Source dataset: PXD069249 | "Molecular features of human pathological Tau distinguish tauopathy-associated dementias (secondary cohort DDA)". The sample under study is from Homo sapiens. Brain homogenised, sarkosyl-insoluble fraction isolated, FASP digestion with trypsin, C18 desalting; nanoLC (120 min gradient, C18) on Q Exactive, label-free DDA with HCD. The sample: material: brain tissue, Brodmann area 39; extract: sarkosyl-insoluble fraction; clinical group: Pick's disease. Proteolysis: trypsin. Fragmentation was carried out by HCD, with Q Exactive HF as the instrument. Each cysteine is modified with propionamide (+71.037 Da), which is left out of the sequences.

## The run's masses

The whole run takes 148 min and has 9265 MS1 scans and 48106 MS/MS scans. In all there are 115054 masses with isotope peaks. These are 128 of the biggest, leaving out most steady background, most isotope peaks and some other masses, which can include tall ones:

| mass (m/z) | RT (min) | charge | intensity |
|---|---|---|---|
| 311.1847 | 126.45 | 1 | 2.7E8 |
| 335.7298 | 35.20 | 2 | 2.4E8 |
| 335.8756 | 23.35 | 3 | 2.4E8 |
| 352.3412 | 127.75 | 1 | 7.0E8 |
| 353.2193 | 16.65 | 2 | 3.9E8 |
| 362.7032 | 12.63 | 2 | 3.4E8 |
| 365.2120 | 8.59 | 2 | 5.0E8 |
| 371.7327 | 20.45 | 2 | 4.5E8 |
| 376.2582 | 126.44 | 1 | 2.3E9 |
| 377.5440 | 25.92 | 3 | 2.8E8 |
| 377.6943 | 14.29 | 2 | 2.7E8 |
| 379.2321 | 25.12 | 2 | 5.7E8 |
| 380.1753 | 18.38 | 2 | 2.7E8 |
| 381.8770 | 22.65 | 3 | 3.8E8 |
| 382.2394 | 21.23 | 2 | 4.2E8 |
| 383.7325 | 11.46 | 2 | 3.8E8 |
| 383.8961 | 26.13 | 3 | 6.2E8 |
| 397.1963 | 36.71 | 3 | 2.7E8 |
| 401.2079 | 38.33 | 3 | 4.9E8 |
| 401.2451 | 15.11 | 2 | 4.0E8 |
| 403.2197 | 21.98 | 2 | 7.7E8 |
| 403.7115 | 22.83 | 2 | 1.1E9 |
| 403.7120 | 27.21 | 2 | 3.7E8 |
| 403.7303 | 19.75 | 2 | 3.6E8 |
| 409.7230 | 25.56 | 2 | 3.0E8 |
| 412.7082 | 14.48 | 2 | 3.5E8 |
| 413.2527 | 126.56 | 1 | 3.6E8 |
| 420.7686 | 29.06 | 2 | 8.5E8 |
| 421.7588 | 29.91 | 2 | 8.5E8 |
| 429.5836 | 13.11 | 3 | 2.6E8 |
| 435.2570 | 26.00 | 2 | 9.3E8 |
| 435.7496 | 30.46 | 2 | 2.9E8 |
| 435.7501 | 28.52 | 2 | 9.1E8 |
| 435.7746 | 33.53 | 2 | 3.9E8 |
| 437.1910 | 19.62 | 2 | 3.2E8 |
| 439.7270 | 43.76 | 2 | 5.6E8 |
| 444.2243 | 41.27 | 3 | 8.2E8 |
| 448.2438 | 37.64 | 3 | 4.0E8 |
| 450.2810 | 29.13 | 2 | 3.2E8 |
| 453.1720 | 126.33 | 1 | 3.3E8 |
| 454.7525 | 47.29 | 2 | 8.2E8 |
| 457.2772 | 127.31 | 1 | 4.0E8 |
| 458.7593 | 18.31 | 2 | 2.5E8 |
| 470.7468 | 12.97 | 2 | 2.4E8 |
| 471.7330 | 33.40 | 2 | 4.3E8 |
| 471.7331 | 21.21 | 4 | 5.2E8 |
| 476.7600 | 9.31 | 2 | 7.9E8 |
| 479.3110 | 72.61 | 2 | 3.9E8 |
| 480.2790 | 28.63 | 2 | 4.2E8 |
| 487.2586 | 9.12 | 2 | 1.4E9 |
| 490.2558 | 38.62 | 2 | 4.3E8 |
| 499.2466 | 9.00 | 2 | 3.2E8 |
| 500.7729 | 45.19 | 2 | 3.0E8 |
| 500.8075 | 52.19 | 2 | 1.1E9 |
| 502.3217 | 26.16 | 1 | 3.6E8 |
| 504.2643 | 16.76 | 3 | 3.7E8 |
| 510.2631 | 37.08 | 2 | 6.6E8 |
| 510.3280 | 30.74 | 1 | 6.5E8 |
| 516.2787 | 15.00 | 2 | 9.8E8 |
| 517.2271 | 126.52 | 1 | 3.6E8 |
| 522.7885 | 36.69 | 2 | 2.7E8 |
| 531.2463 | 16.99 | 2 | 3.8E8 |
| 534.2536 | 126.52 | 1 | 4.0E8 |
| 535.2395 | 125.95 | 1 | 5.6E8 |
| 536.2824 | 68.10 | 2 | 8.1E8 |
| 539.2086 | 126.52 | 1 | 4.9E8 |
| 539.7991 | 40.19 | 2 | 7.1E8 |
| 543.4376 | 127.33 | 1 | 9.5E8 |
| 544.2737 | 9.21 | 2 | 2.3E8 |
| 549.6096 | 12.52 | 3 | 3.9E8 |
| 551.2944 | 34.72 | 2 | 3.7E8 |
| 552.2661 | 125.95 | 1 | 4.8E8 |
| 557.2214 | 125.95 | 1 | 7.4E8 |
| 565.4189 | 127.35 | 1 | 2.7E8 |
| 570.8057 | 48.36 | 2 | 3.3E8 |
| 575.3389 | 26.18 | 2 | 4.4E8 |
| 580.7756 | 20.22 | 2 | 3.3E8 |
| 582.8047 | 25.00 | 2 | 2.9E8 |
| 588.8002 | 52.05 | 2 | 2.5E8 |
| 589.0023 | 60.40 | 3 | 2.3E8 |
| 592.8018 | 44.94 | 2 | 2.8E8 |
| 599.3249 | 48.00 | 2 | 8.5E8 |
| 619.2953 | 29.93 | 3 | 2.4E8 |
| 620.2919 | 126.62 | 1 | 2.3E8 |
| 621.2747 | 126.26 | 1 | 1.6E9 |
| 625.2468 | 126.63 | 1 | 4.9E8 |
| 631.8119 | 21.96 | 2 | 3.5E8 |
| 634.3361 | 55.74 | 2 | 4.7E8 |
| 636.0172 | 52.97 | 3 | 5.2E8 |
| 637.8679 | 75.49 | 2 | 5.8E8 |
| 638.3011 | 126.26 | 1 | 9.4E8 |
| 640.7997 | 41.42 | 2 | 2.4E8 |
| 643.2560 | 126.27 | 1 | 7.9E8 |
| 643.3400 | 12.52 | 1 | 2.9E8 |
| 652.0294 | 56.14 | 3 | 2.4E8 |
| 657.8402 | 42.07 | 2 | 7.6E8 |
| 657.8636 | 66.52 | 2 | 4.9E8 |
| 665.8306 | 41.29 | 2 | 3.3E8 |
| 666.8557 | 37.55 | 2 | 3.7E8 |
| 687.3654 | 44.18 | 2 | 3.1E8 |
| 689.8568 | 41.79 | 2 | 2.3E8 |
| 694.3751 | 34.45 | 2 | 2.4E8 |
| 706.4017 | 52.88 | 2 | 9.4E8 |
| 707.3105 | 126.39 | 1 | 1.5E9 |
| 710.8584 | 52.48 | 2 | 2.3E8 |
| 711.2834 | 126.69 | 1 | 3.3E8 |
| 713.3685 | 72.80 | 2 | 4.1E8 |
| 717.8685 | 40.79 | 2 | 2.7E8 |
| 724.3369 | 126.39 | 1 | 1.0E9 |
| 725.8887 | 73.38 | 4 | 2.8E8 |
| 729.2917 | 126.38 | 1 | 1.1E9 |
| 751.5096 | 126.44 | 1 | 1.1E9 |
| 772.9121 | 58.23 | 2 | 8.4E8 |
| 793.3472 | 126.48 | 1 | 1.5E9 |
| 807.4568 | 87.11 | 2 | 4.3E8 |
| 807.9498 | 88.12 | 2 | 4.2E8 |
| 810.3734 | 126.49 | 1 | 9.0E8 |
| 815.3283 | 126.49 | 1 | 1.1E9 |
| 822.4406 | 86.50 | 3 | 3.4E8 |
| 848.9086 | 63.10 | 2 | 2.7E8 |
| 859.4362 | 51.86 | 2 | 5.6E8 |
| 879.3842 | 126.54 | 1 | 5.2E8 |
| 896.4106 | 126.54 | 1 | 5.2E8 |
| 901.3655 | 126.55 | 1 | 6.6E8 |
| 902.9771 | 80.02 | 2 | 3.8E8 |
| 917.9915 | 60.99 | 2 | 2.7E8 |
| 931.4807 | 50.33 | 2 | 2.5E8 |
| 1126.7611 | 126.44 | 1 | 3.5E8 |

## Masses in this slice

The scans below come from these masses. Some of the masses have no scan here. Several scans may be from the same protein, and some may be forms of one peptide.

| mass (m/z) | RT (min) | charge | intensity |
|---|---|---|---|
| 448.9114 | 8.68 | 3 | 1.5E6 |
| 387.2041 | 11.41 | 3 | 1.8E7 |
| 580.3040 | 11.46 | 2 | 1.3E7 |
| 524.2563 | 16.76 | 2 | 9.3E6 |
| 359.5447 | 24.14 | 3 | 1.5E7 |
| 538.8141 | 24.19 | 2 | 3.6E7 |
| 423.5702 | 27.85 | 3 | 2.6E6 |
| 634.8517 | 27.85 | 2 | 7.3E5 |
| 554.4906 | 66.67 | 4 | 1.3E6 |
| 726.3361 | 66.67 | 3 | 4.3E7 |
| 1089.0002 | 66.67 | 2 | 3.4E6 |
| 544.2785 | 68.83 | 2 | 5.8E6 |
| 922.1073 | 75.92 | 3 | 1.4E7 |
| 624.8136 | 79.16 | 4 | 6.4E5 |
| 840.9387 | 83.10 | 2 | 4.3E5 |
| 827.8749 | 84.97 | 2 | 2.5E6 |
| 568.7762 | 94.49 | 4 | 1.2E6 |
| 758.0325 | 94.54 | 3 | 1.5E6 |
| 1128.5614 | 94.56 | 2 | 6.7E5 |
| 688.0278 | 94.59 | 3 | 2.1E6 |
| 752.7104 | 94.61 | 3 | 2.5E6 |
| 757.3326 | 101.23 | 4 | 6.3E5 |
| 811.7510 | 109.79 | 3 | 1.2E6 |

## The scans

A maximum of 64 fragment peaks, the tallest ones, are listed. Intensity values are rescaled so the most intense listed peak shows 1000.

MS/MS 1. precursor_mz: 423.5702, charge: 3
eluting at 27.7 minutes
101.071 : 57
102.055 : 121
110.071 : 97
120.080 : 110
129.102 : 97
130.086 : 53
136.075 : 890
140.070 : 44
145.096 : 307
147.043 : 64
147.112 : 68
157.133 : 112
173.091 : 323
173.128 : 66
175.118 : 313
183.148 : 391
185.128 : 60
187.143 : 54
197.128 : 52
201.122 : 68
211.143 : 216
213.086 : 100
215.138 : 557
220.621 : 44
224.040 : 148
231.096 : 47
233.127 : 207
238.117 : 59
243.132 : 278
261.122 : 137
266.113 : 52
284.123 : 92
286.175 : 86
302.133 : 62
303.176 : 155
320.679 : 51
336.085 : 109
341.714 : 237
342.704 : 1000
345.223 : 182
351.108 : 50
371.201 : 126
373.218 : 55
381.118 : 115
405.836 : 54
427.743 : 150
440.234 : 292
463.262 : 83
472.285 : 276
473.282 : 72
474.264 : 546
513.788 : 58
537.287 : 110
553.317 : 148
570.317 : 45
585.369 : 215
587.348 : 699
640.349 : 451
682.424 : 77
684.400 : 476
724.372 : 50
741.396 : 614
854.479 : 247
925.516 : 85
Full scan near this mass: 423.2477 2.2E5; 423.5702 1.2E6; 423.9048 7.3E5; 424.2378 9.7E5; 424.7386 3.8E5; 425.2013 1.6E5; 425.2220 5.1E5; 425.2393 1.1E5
Fragment annotation:
175.118 → y1 +R
303.176 → y2 +Q
440.234 → y3 +H
220.621 → y3(2+)
553.317 → y4 +L
640.349 → y5 +S
320.679 → y5(2+)
741.396 → y6 +T
371.201 → y6(2+)
854.479 → y7 +L
427.743 → y7(2+)
925.516 → y8 +A
463.262 → y8(2+)
513.788 → y9(2+) +T
243.132 → b2 +IE
724.372 → y6-NH3
215.138 → a2
284.123 → internal ETA-H2O
286.175 → internal TAL
302.133 → internal ETA
101.071 → imm Q
102.055 → imm E
110.071 → imm H
Candidate: IETALTSLHQR, near certain
From: Neuronal pentraxin-1 (NPTX1, Q15818)

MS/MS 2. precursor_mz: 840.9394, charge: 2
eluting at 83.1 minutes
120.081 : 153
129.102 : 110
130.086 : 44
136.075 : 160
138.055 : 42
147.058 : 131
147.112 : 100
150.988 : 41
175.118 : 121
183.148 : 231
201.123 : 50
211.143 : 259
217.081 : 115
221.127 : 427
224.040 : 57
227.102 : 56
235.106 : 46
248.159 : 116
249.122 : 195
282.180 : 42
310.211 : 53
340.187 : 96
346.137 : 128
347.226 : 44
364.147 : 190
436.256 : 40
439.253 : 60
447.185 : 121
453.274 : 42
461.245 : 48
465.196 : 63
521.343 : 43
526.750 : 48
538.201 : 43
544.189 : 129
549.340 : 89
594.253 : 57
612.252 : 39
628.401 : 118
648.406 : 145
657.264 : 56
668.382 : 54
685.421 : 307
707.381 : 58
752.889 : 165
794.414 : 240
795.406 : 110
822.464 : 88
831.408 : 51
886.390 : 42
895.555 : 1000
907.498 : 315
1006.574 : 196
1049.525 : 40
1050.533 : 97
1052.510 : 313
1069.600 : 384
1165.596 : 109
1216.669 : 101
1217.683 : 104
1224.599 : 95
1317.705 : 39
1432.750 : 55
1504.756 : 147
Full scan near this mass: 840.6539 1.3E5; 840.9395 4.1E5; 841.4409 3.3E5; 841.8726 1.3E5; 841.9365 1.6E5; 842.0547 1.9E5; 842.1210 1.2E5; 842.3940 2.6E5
Fragment annotation:
147.112 → y1 +K
248.159 → y2 +T
347.226 → y3 +V
628.401 → y6 +PAL
685.421 → y7 +G
895.555 → y9 +PL
1069.600 → y10 +C
1216.669 → y11 +F
1317.705 → y12 +T
1432.750 → y13 +D
249.122 → b2 +TF
364.147 → b3 +D
465.196 → b4 +T
129.102 → y1-H2O
130.086 → y1-NH3
346.137 → b3-H2O
447.185 → b4-H2O
594.253 → b5-H2O
221.127 → a2
183.148 → internal PL-CO
201.123 → internal VT
211.143 → internal PL
217.081 → internal DT
282.180 → internal PAL
436.256 → internal PLGPA
549.340 → internal PLGPAL
120.081 → imm F
1217.683 → y11 M+1
Candidate: TFDTFCPLGPALVTK, near certain
From: Oxaloacetate tautomerase FAHD2A, mitochondrial (FAHD2A, Q96GK7) (or a close relative)

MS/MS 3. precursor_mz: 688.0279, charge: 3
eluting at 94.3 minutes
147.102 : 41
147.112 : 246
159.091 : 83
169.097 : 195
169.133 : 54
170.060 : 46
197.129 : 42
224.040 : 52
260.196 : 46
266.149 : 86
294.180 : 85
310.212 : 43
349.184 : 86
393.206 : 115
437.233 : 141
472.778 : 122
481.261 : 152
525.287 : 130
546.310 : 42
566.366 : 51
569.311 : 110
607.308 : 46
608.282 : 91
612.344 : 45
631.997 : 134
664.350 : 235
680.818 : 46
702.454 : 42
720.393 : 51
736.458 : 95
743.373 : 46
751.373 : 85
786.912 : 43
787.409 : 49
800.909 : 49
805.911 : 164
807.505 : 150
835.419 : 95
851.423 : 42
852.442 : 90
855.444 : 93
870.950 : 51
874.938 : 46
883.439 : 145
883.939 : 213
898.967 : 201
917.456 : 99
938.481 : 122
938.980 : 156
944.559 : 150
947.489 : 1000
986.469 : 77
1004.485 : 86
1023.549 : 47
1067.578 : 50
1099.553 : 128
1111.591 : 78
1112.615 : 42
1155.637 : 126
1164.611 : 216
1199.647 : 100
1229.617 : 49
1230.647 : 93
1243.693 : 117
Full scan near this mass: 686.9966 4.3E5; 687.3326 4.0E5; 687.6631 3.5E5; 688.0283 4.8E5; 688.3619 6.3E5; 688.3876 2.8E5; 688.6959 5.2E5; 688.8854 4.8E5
Fragment annotation:
147.112 → y1 +K
294.180 → y2 +F
197.129 → y3(2+) +V
702.454 → y6 +PVL
805.911 → y14(2+)
855.444 → y15(2+) +V
898.967 → y16(2+) +S
947.489 → y17(2+) +P
631.997 → y17(3+)
664.350 → y18(3+) +P
169.097 → b2 +AP
266.149 → b3 +P
938.481 → y17-H2O(2+)
938.980 → y17-NH3(2+)
310.212 → internal PVL
Candidate: APPSVFAEVPQAQPVLVFK + a calcium ion in place of two protons (+37.947 Da) (site open), toss-up
From: Aspartate aminotransferase, cytoplasmic (GOT1, P17174), if the peptide is right

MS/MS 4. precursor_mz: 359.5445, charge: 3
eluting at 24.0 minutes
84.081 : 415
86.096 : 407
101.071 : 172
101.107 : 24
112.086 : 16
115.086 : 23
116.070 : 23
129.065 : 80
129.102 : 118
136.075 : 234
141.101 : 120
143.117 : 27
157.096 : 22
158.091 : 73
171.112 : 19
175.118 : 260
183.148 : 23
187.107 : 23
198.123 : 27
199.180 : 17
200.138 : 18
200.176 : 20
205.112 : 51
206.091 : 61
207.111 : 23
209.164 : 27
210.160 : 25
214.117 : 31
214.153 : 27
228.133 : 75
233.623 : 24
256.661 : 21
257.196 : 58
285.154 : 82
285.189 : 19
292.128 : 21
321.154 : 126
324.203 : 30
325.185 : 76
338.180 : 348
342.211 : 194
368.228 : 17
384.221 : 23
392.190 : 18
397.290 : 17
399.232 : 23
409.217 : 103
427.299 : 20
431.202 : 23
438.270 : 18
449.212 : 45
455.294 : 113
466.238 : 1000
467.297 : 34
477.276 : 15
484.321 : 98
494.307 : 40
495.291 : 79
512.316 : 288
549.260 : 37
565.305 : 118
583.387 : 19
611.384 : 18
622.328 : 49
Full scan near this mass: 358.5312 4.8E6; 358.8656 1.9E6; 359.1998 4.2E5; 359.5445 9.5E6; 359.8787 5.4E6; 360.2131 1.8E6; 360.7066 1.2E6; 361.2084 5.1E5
Fragment annotation:
175.118 → y1 +R
338.180 → y2 +Y
409.217 → y3 +A
205.112 → y3(2+)
466.238 → y4 +G
233.623 → y4(2+)
565.305 → y5 +V
622.328 → y6 +G
342.211 → b3 +KVN
455.294 → b4 +L
512.316 → b5 +G
256.661 → b5(2+)
611.384 → b6 +V
158.091 → y1-NH3
321.154 → y2-NH3
392.190 → y3-NH3
449.212 → y4-NH3
210.160 → b2-H2O
324.203 → b3-H2O
325.185 → b3-NH3
438.270 → b4-NH3
494.307 → b5-H2O
495.291 → b5-NH3
101.107 → a1
200.176 → a2
427.299 → a4
484.321 → a5
583.387 → a6
101.071 → internal GA-CO
129.065 → internal GA
129.102 → internal GV-CO
143.117 → internal LG-CO
157.096 → internal GV
171.112 → internal LG
200.138 → internal NL-CO
214.117 → internal VN
228.133 → internal NL
285.154 → internal NLG
292.128 → internal GAY
384.221 → internal VNLG
84.081 → imm K-NH3
86.096 → imm L/I
112.086 → imm R-NH3
136.075 → imm Y
Candidate: KVNLGVGAYR, near certain
From: Aspartate aminotransferase, cytoplasmic (GOT1, P17174)

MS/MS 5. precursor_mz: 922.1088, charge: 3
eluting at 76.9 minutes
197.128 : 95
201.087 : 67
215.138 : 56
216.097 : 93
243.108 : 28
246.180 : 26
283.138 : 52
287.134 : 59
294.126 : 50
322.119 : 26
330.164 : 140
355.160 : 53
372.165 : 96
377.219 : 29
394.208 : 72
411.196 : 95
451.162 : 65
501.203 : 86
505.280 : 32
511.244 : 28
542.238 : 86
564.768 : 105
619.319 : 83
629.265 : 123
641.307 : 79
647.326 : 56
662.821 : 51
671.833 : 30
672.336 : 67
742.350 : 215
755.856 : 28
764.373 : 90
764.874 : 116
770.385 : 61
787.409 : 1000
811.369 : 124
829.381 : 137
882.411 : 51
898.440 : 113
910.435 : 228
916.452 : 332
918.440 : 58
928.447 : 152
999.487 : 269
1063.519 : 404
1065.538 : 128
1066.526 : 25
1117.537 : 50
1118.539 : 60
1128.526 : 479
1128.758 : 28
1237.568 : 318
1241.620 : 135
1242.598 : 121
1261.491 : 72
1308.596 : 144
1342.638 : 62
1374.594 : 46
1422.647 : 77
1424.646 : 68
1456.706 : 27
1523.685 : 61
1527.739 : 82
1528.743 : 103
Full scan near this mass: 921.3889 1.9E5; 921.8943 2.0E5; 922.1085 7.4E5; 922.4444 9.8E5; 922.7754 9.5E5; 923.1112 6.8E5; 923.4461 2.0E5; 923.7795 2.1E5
Fragment annotation:
246.180 → y2 +VK
377.219 → y3 +M
505.280 → y4 +Q
619.319 → y5 +N
787.409 → y7 +PA
394.208 → y7(2+)
916.452 → y8 +E
1063.519 → y9 +F
1237.568 → y10 +C
1308.596 → y11 +A
1422.647 → y12 +N
1523.685 → y13 +T
372.165 → b3 +AYH
501.203 → b4 +E
629.265 → b5 +Q
742.350 → b6 +L
829.381 → b7 +S
928.447 → b8 +V
999.487 → b9 +A
1128.526 → b10 +E
564.768 → b10(2+)
1241.620 → b11 +I
671.833 → b12(2+) +T
1456.706 → b13 +N
1527.739 → b14 +A
764.373 → b14(2+)
770.385 → y7-NH3
898.440 → y8-H2O
811.369 → b7-H2O
910.435 → b8-H2O
662.821 → b12-H2O(2+)
755.856 → b14-NH3(2+)
197.128 → internal IT-H2O
201.087 → internal AE
215.138 → internal IT
216.097 → internal TN
243.108 → internal NQ
283.138 → internal PAN
287.134 → internal TNA
294.126 → internal CF-CO
322.119 → internal CF
411.196 → internal PANQ
451.162 → internal CFE
542.238 → internal PANQM
641.307 → internal PANQMV
764.874 → b14(2+) M+1
1528.743 → b14 M+1
Candidate: AYHEQLSVAEITNACFEPANQMVK, near certain
From: Tubulin alpha-4A chain (TUBA4A, P68366) (or a close relative)

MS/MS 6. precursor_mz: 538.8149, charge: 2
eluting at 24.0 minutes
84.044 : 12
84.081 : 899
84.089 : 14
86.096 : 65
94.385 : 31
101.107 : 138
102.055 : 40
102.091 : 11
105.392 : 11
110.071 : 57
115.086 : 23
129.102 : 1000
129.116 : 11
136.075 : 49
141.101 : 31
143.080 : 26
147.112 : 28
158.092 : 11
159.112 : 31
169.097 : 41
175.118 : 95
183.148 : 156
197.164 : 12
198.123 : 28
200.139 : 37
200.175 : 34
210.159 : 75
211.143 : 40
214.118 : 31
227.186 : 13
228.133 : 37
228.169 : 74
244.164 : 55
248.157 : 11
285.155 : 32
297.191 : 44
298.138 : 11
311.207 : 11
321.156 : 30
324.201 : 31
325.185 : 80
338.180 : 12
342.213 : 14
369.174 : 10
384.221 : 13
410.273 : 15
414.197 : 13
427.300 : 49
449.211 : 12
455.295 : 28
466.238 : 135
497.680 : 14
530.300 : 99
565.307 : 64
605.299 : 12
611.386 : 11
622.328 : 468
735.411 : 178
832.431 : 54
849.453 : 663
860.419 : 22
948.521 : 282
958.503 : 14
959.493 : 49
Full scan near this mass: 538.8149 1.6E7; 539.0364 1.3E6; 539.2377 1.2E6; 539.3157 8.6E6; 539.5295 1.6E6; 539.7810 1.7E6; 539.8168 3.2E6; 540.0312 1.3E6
Same neutral mass as scan 4, at another charge and at about the same time. Shared peaks include scan 4's b3, b4, b6, y1, y2, y4, y5 and y6.
Fragment annotation:
175.118 → y1 +R
338.180 → y2 +Y
466.238 → y4 +GA
565.307 → y5 +V
622.328 → y6 +G
735.411 → y7 +L
849.453 → y8 +N
948.521 → y9 +V
228.169 → b2 +KV
342.213 → b3 +N
455.295 → b4 +L
611.386 → b6 +GV
158.092 → y1-NH3
321.156 → y2-NH3
449.211 → y4-NH3
605.299 → y6-NH3
832.431 → y8-NH3
210.159 → b2-H2O
211.143 → b2-NH3
324.201 → b3-H2O
325.185 → b3-NH3
297.191 → b6-H2O(2+)
101.107 → a1
200.175 → a2
427.300 → a4
530.300 → prec-NH3(2+)
200.139 → internal NL-CO
214.118 → internal VN
228.133 → internal NL
285.155 → internal NLG
384.221 → internal VNLG
84.081 → imm K-NH3
86.096 → imm L/I
136.075 → imm Y
Candidate: KVNLGVGAYR, near certain
From: Aspartate aminotransferase, cytoplasmic (GOT1, P17174)

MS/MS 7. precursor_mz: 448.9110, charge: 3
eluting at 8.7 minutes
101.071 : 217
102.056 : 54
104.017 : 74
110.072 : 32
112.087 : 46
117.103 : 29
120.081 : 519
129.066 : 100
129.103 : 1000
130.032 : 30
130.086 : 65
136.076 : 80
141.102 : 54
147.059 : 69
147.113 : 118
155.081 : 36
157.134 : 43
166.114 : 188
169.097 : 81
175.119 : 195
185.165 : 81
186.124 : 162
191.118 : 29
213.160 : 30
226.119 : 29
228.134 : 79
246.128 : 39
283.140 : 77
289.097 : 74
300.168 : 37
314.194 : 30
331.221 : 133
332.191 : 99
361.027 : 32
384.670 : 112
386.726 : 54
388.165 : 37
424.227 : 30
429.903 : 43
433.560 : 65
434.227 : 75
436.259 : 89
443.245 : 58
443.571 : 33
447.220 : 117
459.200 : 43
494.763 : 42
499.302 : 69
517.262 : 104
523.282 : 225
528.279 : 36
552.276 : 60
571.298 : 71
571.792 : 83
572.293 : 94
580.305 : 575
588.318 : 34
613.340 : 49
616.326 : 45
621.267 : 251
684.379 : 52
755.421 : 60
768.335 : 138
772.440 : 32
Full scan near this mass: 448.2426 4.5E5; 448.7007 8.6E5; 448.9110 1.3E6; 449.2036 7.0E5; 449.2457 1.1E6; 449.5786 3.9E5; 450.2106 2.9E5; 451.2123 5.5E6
Fragment annotation:
175.119 → y1 +R
331.221 → y2 +R
166.114 → y2(2+)
588.318 → y5 +AAD
772.440 → y7 +AI
386.726 → y7(2+)
436.259 → y8(2+) +V
523.282 → y9(2+) +C
580.305 → y10(2+) +N
429.903 → y11(3+) +K
186.124 → b2 +GK
300.168 → b3 +N
314.194 → y2-NH3
571.298 → y5-NH3
684.379 → y6-NH3
755.421 → y7-NH3
571.792 → y10-NH3(2+)
169.097 → b2-NH3
283.140 → b3-NH3
388.165 → internal NCV
459.200 → internal NCVA
112.087 → imm R-NH3
572.293 → y10-NH3(2+) M+1
Candidate: GKNCVAIAADRR, near certain
From: Proteasome subunit beta type-3 (PSMB3, P49720)

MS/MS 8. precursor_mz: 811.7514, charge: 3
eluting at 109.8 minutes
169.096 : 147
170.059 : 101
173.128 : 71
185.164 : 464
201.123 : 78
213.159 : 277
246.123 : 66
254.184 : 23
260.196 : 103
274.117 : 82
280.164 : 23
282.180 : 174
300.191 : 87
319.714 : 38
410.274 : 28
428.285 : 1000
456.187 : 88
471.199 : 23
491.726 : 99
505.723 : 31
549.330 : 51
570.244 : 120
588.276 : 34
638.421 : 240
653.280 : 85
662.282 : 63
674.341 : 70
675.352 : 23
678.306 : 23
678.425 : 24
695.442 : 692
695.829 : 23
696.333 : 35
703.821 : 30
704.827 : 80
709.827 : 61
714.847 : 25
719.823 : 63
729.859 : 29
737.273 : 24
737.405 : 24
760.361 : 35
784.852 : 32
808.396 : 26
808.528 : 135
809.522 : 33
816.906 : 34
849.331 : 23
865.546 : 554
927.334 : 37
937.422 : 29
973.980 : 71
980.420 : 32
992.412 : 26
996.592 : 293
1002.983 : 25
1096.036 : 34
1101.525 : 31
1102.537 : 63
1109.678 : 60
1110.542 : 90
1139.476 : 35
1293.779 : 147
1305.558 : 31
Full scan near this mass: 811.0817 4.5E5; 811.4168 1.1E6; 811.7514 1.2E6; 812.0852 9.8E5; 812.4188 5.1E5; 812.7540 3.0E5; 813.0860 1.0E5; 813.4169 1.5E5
Fragment annotation: none made
Candidate: no reliable match

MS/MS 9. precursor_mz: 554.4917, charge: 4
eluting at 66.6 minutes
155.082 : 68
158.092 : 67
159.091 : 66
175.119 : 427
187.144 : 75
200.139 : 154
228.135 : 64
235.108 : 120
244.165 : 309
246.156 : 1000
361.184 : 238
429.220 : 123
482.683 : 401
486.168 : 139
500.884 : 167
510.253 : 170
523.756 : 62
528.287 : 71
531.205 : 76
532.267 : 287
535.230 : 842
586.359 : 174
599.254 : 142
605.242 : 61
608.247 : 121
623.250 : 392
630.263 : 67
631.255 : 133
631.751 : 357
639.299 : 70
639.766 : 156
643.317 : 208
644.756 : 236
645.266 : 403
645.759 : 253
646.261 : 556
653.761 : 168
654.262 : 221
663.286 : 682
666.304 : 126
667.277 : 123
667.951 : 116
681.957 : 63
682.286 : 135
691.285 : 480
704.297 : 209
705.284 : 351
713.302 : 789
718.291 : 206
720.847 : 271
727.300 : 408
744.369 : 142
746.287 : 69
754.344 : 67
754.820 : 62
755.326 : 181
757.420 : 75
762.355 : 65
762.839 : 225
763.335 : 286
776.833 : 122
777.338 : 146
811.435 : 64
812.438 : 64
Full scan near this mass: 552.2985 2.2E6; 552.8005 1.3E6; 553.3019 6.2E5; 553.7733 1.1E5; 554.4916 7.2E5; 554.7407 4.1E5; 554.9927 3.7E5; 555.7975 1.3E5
Fragment annotation:
175.119 → y1 +R
246.156 → y2 +A
361.184 → y3 +D
535.230 → y4 +C
663.286 → y5 +Q
762.355 → y6 +V
155.082 → b2 +GP
653.761 → b12(2+)
727.300 → b13(2+) +F
776.833 → b14(2+) +V
158.092 → y1-NH3
646.261 → y5-NH3
644.756 → b12-H2O(2+)
718.291 → b13-H2O(2+)
200.139 → internal VQ-CO
228.135 → internal VQ
654.262 → b12(2+) M+1
777.338 → b14(2+) M+1
Candidate: GPQLFHMDPSGTFVQCDAR with a potassium ion in place of a proton (+37.956 Da) (unlocalised), very likely
From: Proteasome subunit alpha type-5 (PSMA5, P28066)

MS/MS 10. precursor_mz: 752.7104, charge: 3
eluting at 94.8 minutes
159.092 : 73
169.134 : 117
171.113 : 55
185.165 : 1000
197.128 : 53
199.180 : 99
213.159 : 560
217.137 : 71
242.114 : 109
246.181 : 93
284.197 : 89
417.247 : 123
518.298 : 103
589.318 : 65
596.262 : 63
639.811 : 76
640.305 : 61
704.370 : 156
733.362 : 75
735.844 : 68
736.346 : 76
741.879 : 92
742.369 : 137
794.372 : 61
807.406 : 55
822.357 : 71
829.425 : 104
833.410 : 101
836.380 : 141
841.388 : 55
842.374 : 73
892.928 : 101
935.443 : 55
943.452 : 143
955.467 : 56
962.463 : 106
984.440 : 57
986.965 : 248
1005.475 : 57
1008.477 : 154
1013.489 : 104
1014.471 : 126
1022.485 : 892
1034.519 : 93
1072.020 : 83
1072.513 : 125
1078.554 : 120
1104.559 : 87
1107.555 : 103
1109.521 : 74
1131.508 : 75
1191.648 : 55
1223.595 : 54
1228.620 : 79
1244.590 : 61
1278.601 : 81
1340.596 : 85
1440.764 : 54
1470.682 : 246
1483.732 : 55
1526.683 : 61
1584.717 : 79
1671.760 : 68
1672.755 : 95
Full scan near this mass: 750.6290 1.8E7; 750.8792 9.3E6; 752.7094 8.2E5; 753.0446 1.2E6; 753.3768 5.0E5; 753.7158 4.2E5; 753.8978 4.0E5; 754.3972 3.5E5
Fragment annotation:
246.181 → y2 +VK
417.247 → y4 +GN
518.298 → y5 +T
704.370 → y6 +W
833.410 → y7 +E
984.440 → y8 +E(na)
1131.508 → y9 +F
1244.590 → y10 +L
1470.682 → y12 +PE
735.844 → y12(2+)
1584.717 → y13 +N
1671.760 → y14 +S
836.380 → y14(2+)
892.928 → y15(2+) +L
943.452 → y16(2+) +T
986.965 → y17(2+) +S
1022.485 → y18(2+) +A
1072.020 → y19(2+) +V
213.159 → b2 +IV
284.197 → b3 +A
1013.489 → y18-H2O(2+)
185.165 → a2
171.113 → internal VA
159.092 → imm W
736.346 → y12(2+) M+1
1072.513 → y19(2+) M+1
1672.755 → y14 M+1
Candidate: IVASTLSNPELFEEWTGNVK with a sodium ion in place of a proton (+21.982 Da) (unlocalised), very likely
From: Aspartate aminotransferase, cytoplasmic (GOT1, P17174)

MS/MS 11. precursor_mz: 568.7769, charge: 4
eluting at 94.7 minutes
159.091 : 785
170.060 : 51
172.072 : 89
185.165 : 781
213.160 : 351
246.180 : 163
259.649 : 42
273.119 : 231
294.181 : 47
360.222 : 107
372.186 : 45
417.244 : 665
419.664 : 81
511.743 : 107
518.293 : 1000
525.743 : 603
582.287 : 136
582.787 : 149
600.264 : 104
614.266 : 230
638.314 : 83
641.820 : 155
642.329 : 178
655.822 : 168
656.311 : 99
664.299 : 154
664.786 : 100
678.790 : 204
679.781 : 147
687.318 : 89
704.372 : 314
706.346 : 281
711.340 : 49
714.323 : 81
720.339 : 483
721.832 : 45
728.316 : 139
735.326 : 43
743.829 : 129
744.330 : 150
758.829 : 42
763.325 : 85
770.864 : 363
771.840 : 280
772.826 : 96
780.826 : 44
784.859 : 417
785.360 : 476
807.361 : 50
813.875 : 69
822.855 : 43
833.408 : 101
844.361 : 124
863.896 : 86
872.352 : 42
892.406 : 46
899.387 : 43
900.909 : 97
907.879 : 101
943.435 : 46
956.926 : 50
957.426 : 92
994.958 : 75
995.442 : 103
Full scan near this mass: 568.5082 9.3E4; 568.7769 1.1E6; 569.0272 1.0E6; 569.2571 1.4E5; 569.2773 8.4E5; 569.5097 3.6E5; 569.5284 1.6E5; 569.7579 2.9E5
Relative to scan 10, this peptide measures about 15.97 Da heavier. Recurring here: that scan's b2, y2, y4, y5, y6 and y7. Moved by the same mass, divided by the ion's charge: scan 10's y12(2+) to 743.829, y14(2+) to 844.361, y15(2+) to 900.909, y17(2+) to 994.958.
Fragment annotation:
246.180 → y2 +VK
360.222 → y3 +N
417.244 → y4 +G
518.293 → y5 +T
259.649 → y5(2+)
704.372 → y6 +W
833.408 → y7 +E
743.829 → y12(2+)
844.361 → y14(2+) +SN
900.909 → y15(2+) +L
994.958 → y17(2+) +ST
213.160 → b2 +IV
185.165 → a2
172.072 → internal GN
273.119 → internal TGN
372.186 → internal TGNV
159.091 → imm W
744.330 → y12(2+) M+1
Candidate: IVASTLSNPELFEEWTGNVK with a calcium ion in place of two protons (+37.947 Da); the site is not settled, very likely
From: Aspartate aminotransferase, cytoplasmic (GOT1, P17174)

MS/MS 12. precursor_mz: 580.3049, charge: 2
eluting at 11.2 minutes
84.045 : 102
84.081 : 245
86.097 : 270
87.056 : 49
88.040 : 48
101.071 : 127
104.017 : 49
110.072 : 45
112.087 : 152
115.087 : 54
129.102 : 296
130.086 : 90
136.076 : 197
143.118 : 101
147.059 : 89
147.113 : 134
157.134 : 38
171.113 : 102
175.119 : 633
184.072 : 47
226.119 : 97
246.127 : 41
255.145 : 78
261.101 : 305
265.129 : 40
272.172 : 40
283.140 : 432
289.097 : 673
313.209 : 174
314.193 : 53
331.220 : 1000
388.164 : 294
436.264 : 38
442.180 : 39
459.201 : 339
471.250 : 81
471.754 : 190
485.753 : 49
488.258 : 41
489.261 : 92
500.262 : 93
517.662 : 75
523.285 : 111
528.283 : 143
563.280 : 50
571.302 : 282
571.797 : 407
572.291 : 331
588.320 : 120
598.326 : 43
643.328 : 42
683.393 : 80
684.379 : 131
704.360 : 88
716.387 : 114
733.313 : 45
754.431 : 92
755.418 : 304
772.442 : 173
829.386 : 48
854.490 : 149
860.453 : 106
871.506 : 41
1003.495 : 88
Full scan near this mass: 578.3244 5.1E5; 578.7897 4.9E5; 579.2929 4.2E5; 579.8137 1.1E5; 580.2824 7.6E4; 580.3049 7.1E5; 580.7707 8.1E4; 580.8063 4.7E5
Relative to scan 7, the neutral mass is about 185.12 Da lighter. Recurring here: that scan's y1, y2, y5, y7, y8(2+) and y9(2+).
Fragment annotation:
175.119 → y1 +R
331.220 → y2 +R
588.320 → y5 +AAD
772.442 → y7 +AI
871.506 → y8 +V
436.264 → y8(2+)
523.285 → y9(2+) +C
289.097 → b2 +NC
388.164 → b3 +V
459.201 → b4 +A
572.291 → b5 +I
643.328 → b6 +A
829.386 → b8 +AD
313.209 → y2-H2O
314.193 → y2-NH3
500.262 → y4-NH3
683.393 → y6-H2O
684.379 → y6-NH3
754.431 → y7-H2O
755.418 → y7-NH3
854.490 → y8-NH3
442.180 → b4-NH3
87.056 → a1
261.101 → a2
571.302 → prec-H2O(2+)
571.797 → prec-NH3(2+)
143.118 → internal VA-CO
171.113 → internal VA
86.097 → imm L/I
88.040 → imm D
112.087 → imm R-NH3
Candidate: NCVAIAADRR, near certain
From: Proteasome subunit beta type-3 (PSMB3, P49720)

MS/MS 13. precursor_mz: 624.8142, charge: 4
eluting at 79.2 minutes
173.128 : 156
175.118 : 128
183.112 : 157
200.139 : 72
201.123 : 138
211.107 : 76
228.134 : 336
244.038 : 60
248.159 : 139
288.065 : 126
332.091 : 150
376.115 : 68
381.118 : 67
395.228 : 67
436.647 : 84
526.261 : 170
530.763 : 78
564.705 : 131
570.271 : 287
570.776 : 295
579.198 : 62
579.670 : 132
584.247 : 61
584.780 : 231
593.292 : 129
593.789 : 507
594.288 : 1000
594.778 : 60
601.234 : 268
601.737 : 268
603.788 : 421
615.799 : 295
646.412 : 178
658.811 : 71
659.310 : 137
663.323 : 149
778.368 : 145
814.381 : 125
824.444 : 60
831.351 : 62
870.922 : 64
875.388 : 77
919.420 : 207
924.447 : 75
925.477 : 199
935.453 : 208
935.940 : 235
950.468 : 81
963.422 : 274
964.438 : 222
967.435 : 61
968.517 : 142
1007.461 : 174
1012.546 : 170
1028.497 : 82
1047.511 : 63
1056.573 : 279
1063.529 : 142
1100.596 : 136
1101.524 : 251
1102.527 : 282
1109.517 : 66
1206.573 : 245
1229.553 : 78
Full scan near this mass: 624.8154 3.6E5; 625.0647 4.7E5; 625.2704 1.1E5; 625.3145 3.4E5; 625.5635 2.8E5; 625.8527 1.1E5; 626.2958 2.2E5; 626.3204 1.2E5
Fragment annotation:
248.159 → y2 +TK
395.228 → y3 +F
526.261 → y4 +M
663.323 → y5 +H
924.447 → y7 +NF
1109.517 → y9 +GQ
1206.573 → y10 +P
603.788 → y10(2+)
935.453 → y16(2+)
228.134 → b2 +LN
778.368 → b7
1063.529 → b10 +LAT
594.778 → y10-H2O(2+)
658.811 → y11-H2O(2+)
659.310 → y11-NH3(2+)
211.107 → b2-NH3
200.139 → a2
Candidate: LNATNIELATVQPGQNFHMFTK with a sodium ion in place of a proton (+21.982 Da) (unlocalised), very likely
From: Proteasome subunit alpha type-5 (PSMA5, P28066)

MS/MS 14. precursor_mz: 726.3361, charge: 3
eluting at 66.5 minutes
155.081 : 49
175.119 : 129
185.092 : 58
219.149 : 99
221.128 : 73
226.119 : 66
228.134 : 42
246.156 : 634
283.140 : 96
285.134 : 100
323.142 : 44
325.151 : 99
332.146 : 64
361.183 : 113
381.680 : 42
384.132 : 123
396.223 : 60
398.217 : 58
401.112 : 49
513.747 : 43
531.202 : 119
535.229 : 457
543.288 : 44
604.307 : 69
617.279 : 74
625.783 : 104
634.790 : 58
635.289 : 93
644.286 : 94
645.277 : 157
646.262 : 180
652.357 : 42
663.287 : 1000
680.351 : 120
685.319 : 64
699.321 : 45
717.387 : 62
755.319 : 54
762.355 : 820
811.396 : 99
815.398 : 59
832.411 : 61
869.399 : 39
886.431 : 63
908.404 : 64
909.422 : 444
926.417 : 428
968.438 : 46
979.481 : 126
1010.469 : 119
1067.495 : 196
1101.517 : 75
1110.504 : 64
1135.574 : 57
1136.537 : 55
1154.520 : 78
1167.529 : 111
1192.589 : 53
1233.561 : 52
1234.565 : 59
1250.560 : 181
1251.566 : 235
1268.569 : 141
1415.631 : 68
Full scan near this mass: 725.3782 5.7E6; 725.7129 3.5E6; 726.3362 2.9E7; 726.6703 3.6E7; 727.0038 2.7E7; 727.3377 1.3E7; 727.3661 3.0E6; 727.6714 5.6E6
Compared with scan 9, this peptide measures about 37.95 Da lighter. Recurring here: that scan's b2, y1, y2, y3, y4, y5 and y6. Moved by the same mass, divided by the ion's charge: scan 9's b12(2+) to 634.790.
Fragment annotation:
175.119 → y1 +R
246.156 → y2 +A
361.183 → y3 +D
535.229 → y4 +C
663.287 → y5 +Q
332.146 → y5(2+)
762.355 → y6 +V
381.680 → y6(2+)
909.422 → y7 +F
1010.469 → y8 +T
1067.495 → y9 +G
1154.520 → y10 +S
1251.566 → y11 +P
155.081 → b2 +GP
283.140 → b3 +Q
396.223 → b4 +L
543.288 → b5 +F
680.351 → b6 +H
811.396 → b7 +M
926.417 → b8 +D
1110.504 → b10 +PS
1167.529 → b11 +G
1268.569 → b12 +T
634.790 → b12(2+)
1415.631 → b13 +F
645.277 → y5-H2O
646.262 → y5-NH3
323.142 → y5-H2O(2+)
1233.561 → y11-H2O
908.404 → b8-H2O
1250.560 → b12-H2O
625.783 → b12-H2O(2+)
699.321 → b13-H2O(2+)
652.357 → a6
185.092 → internal PS
226.119 → internal PQ
228.134 → internal VQ
285.134 → internal FH
384.132 → internal HMD
398.217 → internal LFH
531.202 → internal FHMD
1234.565 → y11-H2O M+1
Candidate: GPQLFHMDPSGTFVQCDAR, near certain
From: Proteasome subunit alpha type-5 (PSMA5, P28066)

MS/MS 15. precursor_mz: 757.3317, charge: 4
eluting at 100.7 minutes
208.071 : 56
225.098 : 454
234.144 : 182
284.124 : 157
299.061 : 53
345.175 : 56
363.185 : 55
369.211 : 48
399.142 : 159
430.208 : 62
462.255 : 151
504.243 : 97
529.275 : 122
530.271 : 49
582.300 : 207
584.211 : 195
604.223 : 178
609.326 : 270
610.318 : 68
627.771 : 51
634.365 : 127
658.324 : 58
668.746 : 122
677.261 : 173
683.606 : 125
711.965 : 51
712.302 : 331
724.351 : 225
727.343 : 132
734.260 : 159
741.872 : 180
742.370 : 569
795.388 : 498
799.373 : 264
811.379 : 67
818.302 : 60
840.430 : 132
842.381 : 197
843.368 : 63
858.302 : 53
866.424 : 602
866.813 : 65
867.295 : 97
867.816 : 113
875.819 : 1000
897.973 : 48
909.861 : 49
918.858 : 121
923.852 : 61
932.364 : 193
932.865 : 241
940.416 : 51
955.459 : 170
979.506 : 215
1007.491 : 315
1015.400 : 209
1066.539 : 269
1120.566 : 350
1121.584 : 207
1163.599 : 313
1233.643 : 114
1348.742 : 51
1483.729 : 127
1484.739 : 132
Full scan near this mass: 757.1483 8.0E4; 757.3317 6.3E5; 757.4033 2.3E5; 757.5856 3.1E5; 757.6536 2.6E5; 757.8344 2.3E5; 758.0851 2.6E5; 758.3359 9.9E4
Fragment annotation:
234.144 → y2 +SK
363.185 → y3 +E
462.255 → y4 +V
609.326 → y5 +F
724.351 → y6 +D
795.388 → y7 +A
866.424 → y8 +A
979.506 → y9 +L
1066.539 → y10 +S
1163.599 → y11 +P
582.300 → y11(2+)
225.098 → b2 +SH
399.142 → b3 +C
712.302 → b6 +IAE
811.379 → b7 +V
940.416 → b8 +E
604.223 → b10(2+) +ND(ca)
668.746 → b11(2+) +E
734.260 → b12(2+) +M
818.302 → b14(2+) +PA
875.819 → b15(2+) +D
932.364 → b16(2+) +L
345.175 → y3-H2O
866.813 → b15-H2O(2+)
867.295 → b15-NH3(2+)
923.852 → b16-NH3(2+)
1015.400 → b18-H2O(2+)
284.124 → internal PAD
369.211 → internal PSLA
932.865 → b16(2+) M+1
Candidate: SHCIAEVENDEMPADLPSLAADFVESK plus a calcium ion in place of two protons (+37.947 Da), site not determined, very likely
From: Albumin (ALB, P02768)

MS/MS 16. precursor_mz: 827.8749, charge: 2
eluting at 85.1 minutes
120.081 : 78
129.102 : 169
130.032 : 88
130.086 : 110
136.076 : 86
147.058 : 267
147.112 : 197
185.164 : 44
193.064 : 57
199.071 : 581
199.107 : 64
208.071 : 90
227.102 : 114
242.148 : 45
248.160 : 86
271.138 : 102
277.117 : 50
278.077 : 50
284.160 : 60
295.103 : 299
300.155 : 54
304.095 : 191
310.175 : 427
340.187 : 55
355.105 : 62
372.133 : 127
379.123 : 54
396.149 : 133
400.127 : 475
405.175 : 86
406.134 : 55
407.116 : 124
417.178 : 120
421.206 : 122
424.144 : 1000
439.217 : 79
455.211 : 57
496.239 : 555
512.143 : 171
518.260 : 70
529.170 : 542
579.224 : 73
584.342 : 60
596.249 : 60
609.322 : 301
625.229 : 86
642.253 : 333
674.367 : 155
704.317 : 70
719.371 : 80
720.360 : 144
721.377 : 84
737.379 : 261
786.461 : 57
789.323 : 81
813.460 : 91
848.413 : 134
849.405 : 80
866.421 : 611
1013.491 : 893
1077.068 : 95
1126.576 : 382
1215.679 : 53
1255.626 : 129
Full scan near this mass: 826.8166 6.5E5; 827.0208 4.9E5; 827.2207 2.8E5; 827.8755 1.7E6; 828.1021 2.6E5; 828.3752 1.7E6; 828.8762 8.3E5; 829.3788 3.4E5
Fragment annotation:
147.112 → y1 +K
310.175 → y2 +Y
439.217 → y3 +E
496.239 → y4 +G
609.322 → y5 +L
737.379 → y6 +Q
866.421 → y7 +E
1013.491 → y8 +F
1126.576 → y9 +L
1255.626 → y10 +E
400.127 → b3 +(pyro)-QNC
529.170 → b4 +E
642.253 → b5 +L
789.323 → b6 +F
129.102 → y1-H2O
130.086 → y1-NH3
421.206 → y3-H2O
719.371 → y6-H2O
720.360 → y6-NH3
848.413 → y7-H2O
208.071 → b2-H2O
512.143 → b4-NH3
625.229 → b5-NH3
372.133 → a3
242.148 → internal QL
277.117 → internal FE
300.155 → internal LGE
304.095 → internal CE
405.175 → internal FEQ
417.178 → internal CEL
518.260 → internal LFEQ
120.081 → imm F
136.076 → imm Y
Candidate: (pyro)-QNCELFEQLGEYK, near certain
From: Albumin (ALB, P02768)

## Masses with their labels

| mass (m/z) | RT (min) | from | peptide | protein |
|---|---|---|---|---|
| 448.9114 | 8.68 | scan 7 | GKNCVAIAADRR | PSMB3 |
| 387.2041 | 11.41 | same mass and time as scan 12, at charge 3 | NCVAIAADRR | PSMB3 |
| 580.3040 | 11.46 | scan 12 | NCVAIAADRR | PSMB3 |
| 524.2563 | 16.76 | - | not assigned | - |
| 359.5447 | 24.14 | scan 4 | KVNLGVGAYR | GOT1 |
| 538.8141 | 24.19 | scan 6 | KVNLGVGAYR | GOT1 |
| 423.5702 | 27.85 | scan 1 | IETALTSLHQR | NPTX1 |
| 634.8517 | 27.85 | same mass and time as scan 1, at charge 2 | IETALTSLHQR | NPTX1 |
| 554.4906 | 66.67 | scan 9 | GPQLFHMDPSGTFVQCDAR with a potassium ion in place of a proton (+37.956 Da) (unlocalised) | PSMA5 |
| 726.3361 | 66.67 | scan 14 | GPQLFHMDPSGTFVQCDAR | PSMA5 |
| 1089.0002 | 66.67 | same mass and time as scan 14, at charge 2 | GPQLFHMDPSGTFVQCDAR | PSMA5 |
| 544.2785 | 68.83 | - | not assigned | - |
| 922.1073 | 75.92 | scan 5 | AYHEQLSVAEITNACFEPANQMVK | TUBA4A (or a close relative) |
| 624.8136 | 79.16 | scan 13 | LNATNIELATVQPGQNFHMFTK with a sodium ion in place of a proton (+21.982 Da); the site is not settled | PSMA5 |
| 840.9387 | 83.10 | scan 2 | TFDTFCPLGPALVTK | FAHD2A (or a close relative) |
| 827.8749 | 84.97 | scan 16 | (pyro)-QNCELFEQLGEYK | ALB |
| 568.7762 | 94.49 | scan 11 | IVASTLSNPELFEEWTGNVK + a calcium ion in place of two protons (+37.947 Da) (site open) | GOT1 |
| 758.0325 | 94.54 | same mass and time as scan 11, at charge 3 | IVASTLSNPELFEEWTGNVK and a calcium ion in place of two protons (+37.947 Da), position not fixed by the fragments | GOT1 |
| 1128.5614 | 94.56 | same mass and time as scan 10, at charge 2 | IVASTLSNPELFEEWTGNVK and a sodium ion in place of a proton (+21.982 Da), position not fixed by the fragments | GOT1 |
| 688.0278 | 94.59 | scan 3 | APPSVFAEVPQAQPVLVFK + a calcium ion in place of two protons (+37.947 Da) (site open) (only a guess) | GOT1, if the peptide is right |
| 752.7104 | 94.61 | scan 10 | IVASTLSNPELFEEWTGNVK with a sodium ion in place of a proton (+21.982 Da); the site is not settled | GOT1 |
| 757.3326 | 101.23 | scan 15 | SHCIAEVENDEMPADLPSLAADFVESK and a calcium ion in place of two protons (+37.947 Da), position not fixed by the fragments | ALB |
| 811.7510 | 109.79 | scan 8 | not assigned | - |

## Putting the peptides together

- Scans 4, 6, 10 and 11: 2 peptides of Aspartate aminotransferase, cytoplasmic (GOT1, P17174). These scans cover residues 33-42 and 306-325 of its 413 residues. Scan 3 may belong here too.
- Scans 7 and 12: 2 peptides of Proteasome subunit beta type-3 (PSMB3, P49720). These scans cover residues 16-27 of its 205 residues.
- Scans 9, 13 and 14: 2 peptides of Proteasome subunit alpha type-5 (PSMA5, P28066). These scans cover residues 150-168 and 210-231 of its 241 residues.
- Scans 15 and 16: 2 peptides of Albumin (ALB, P02768). These scans cover residues 311-337 and 414-426 of its 609 residues.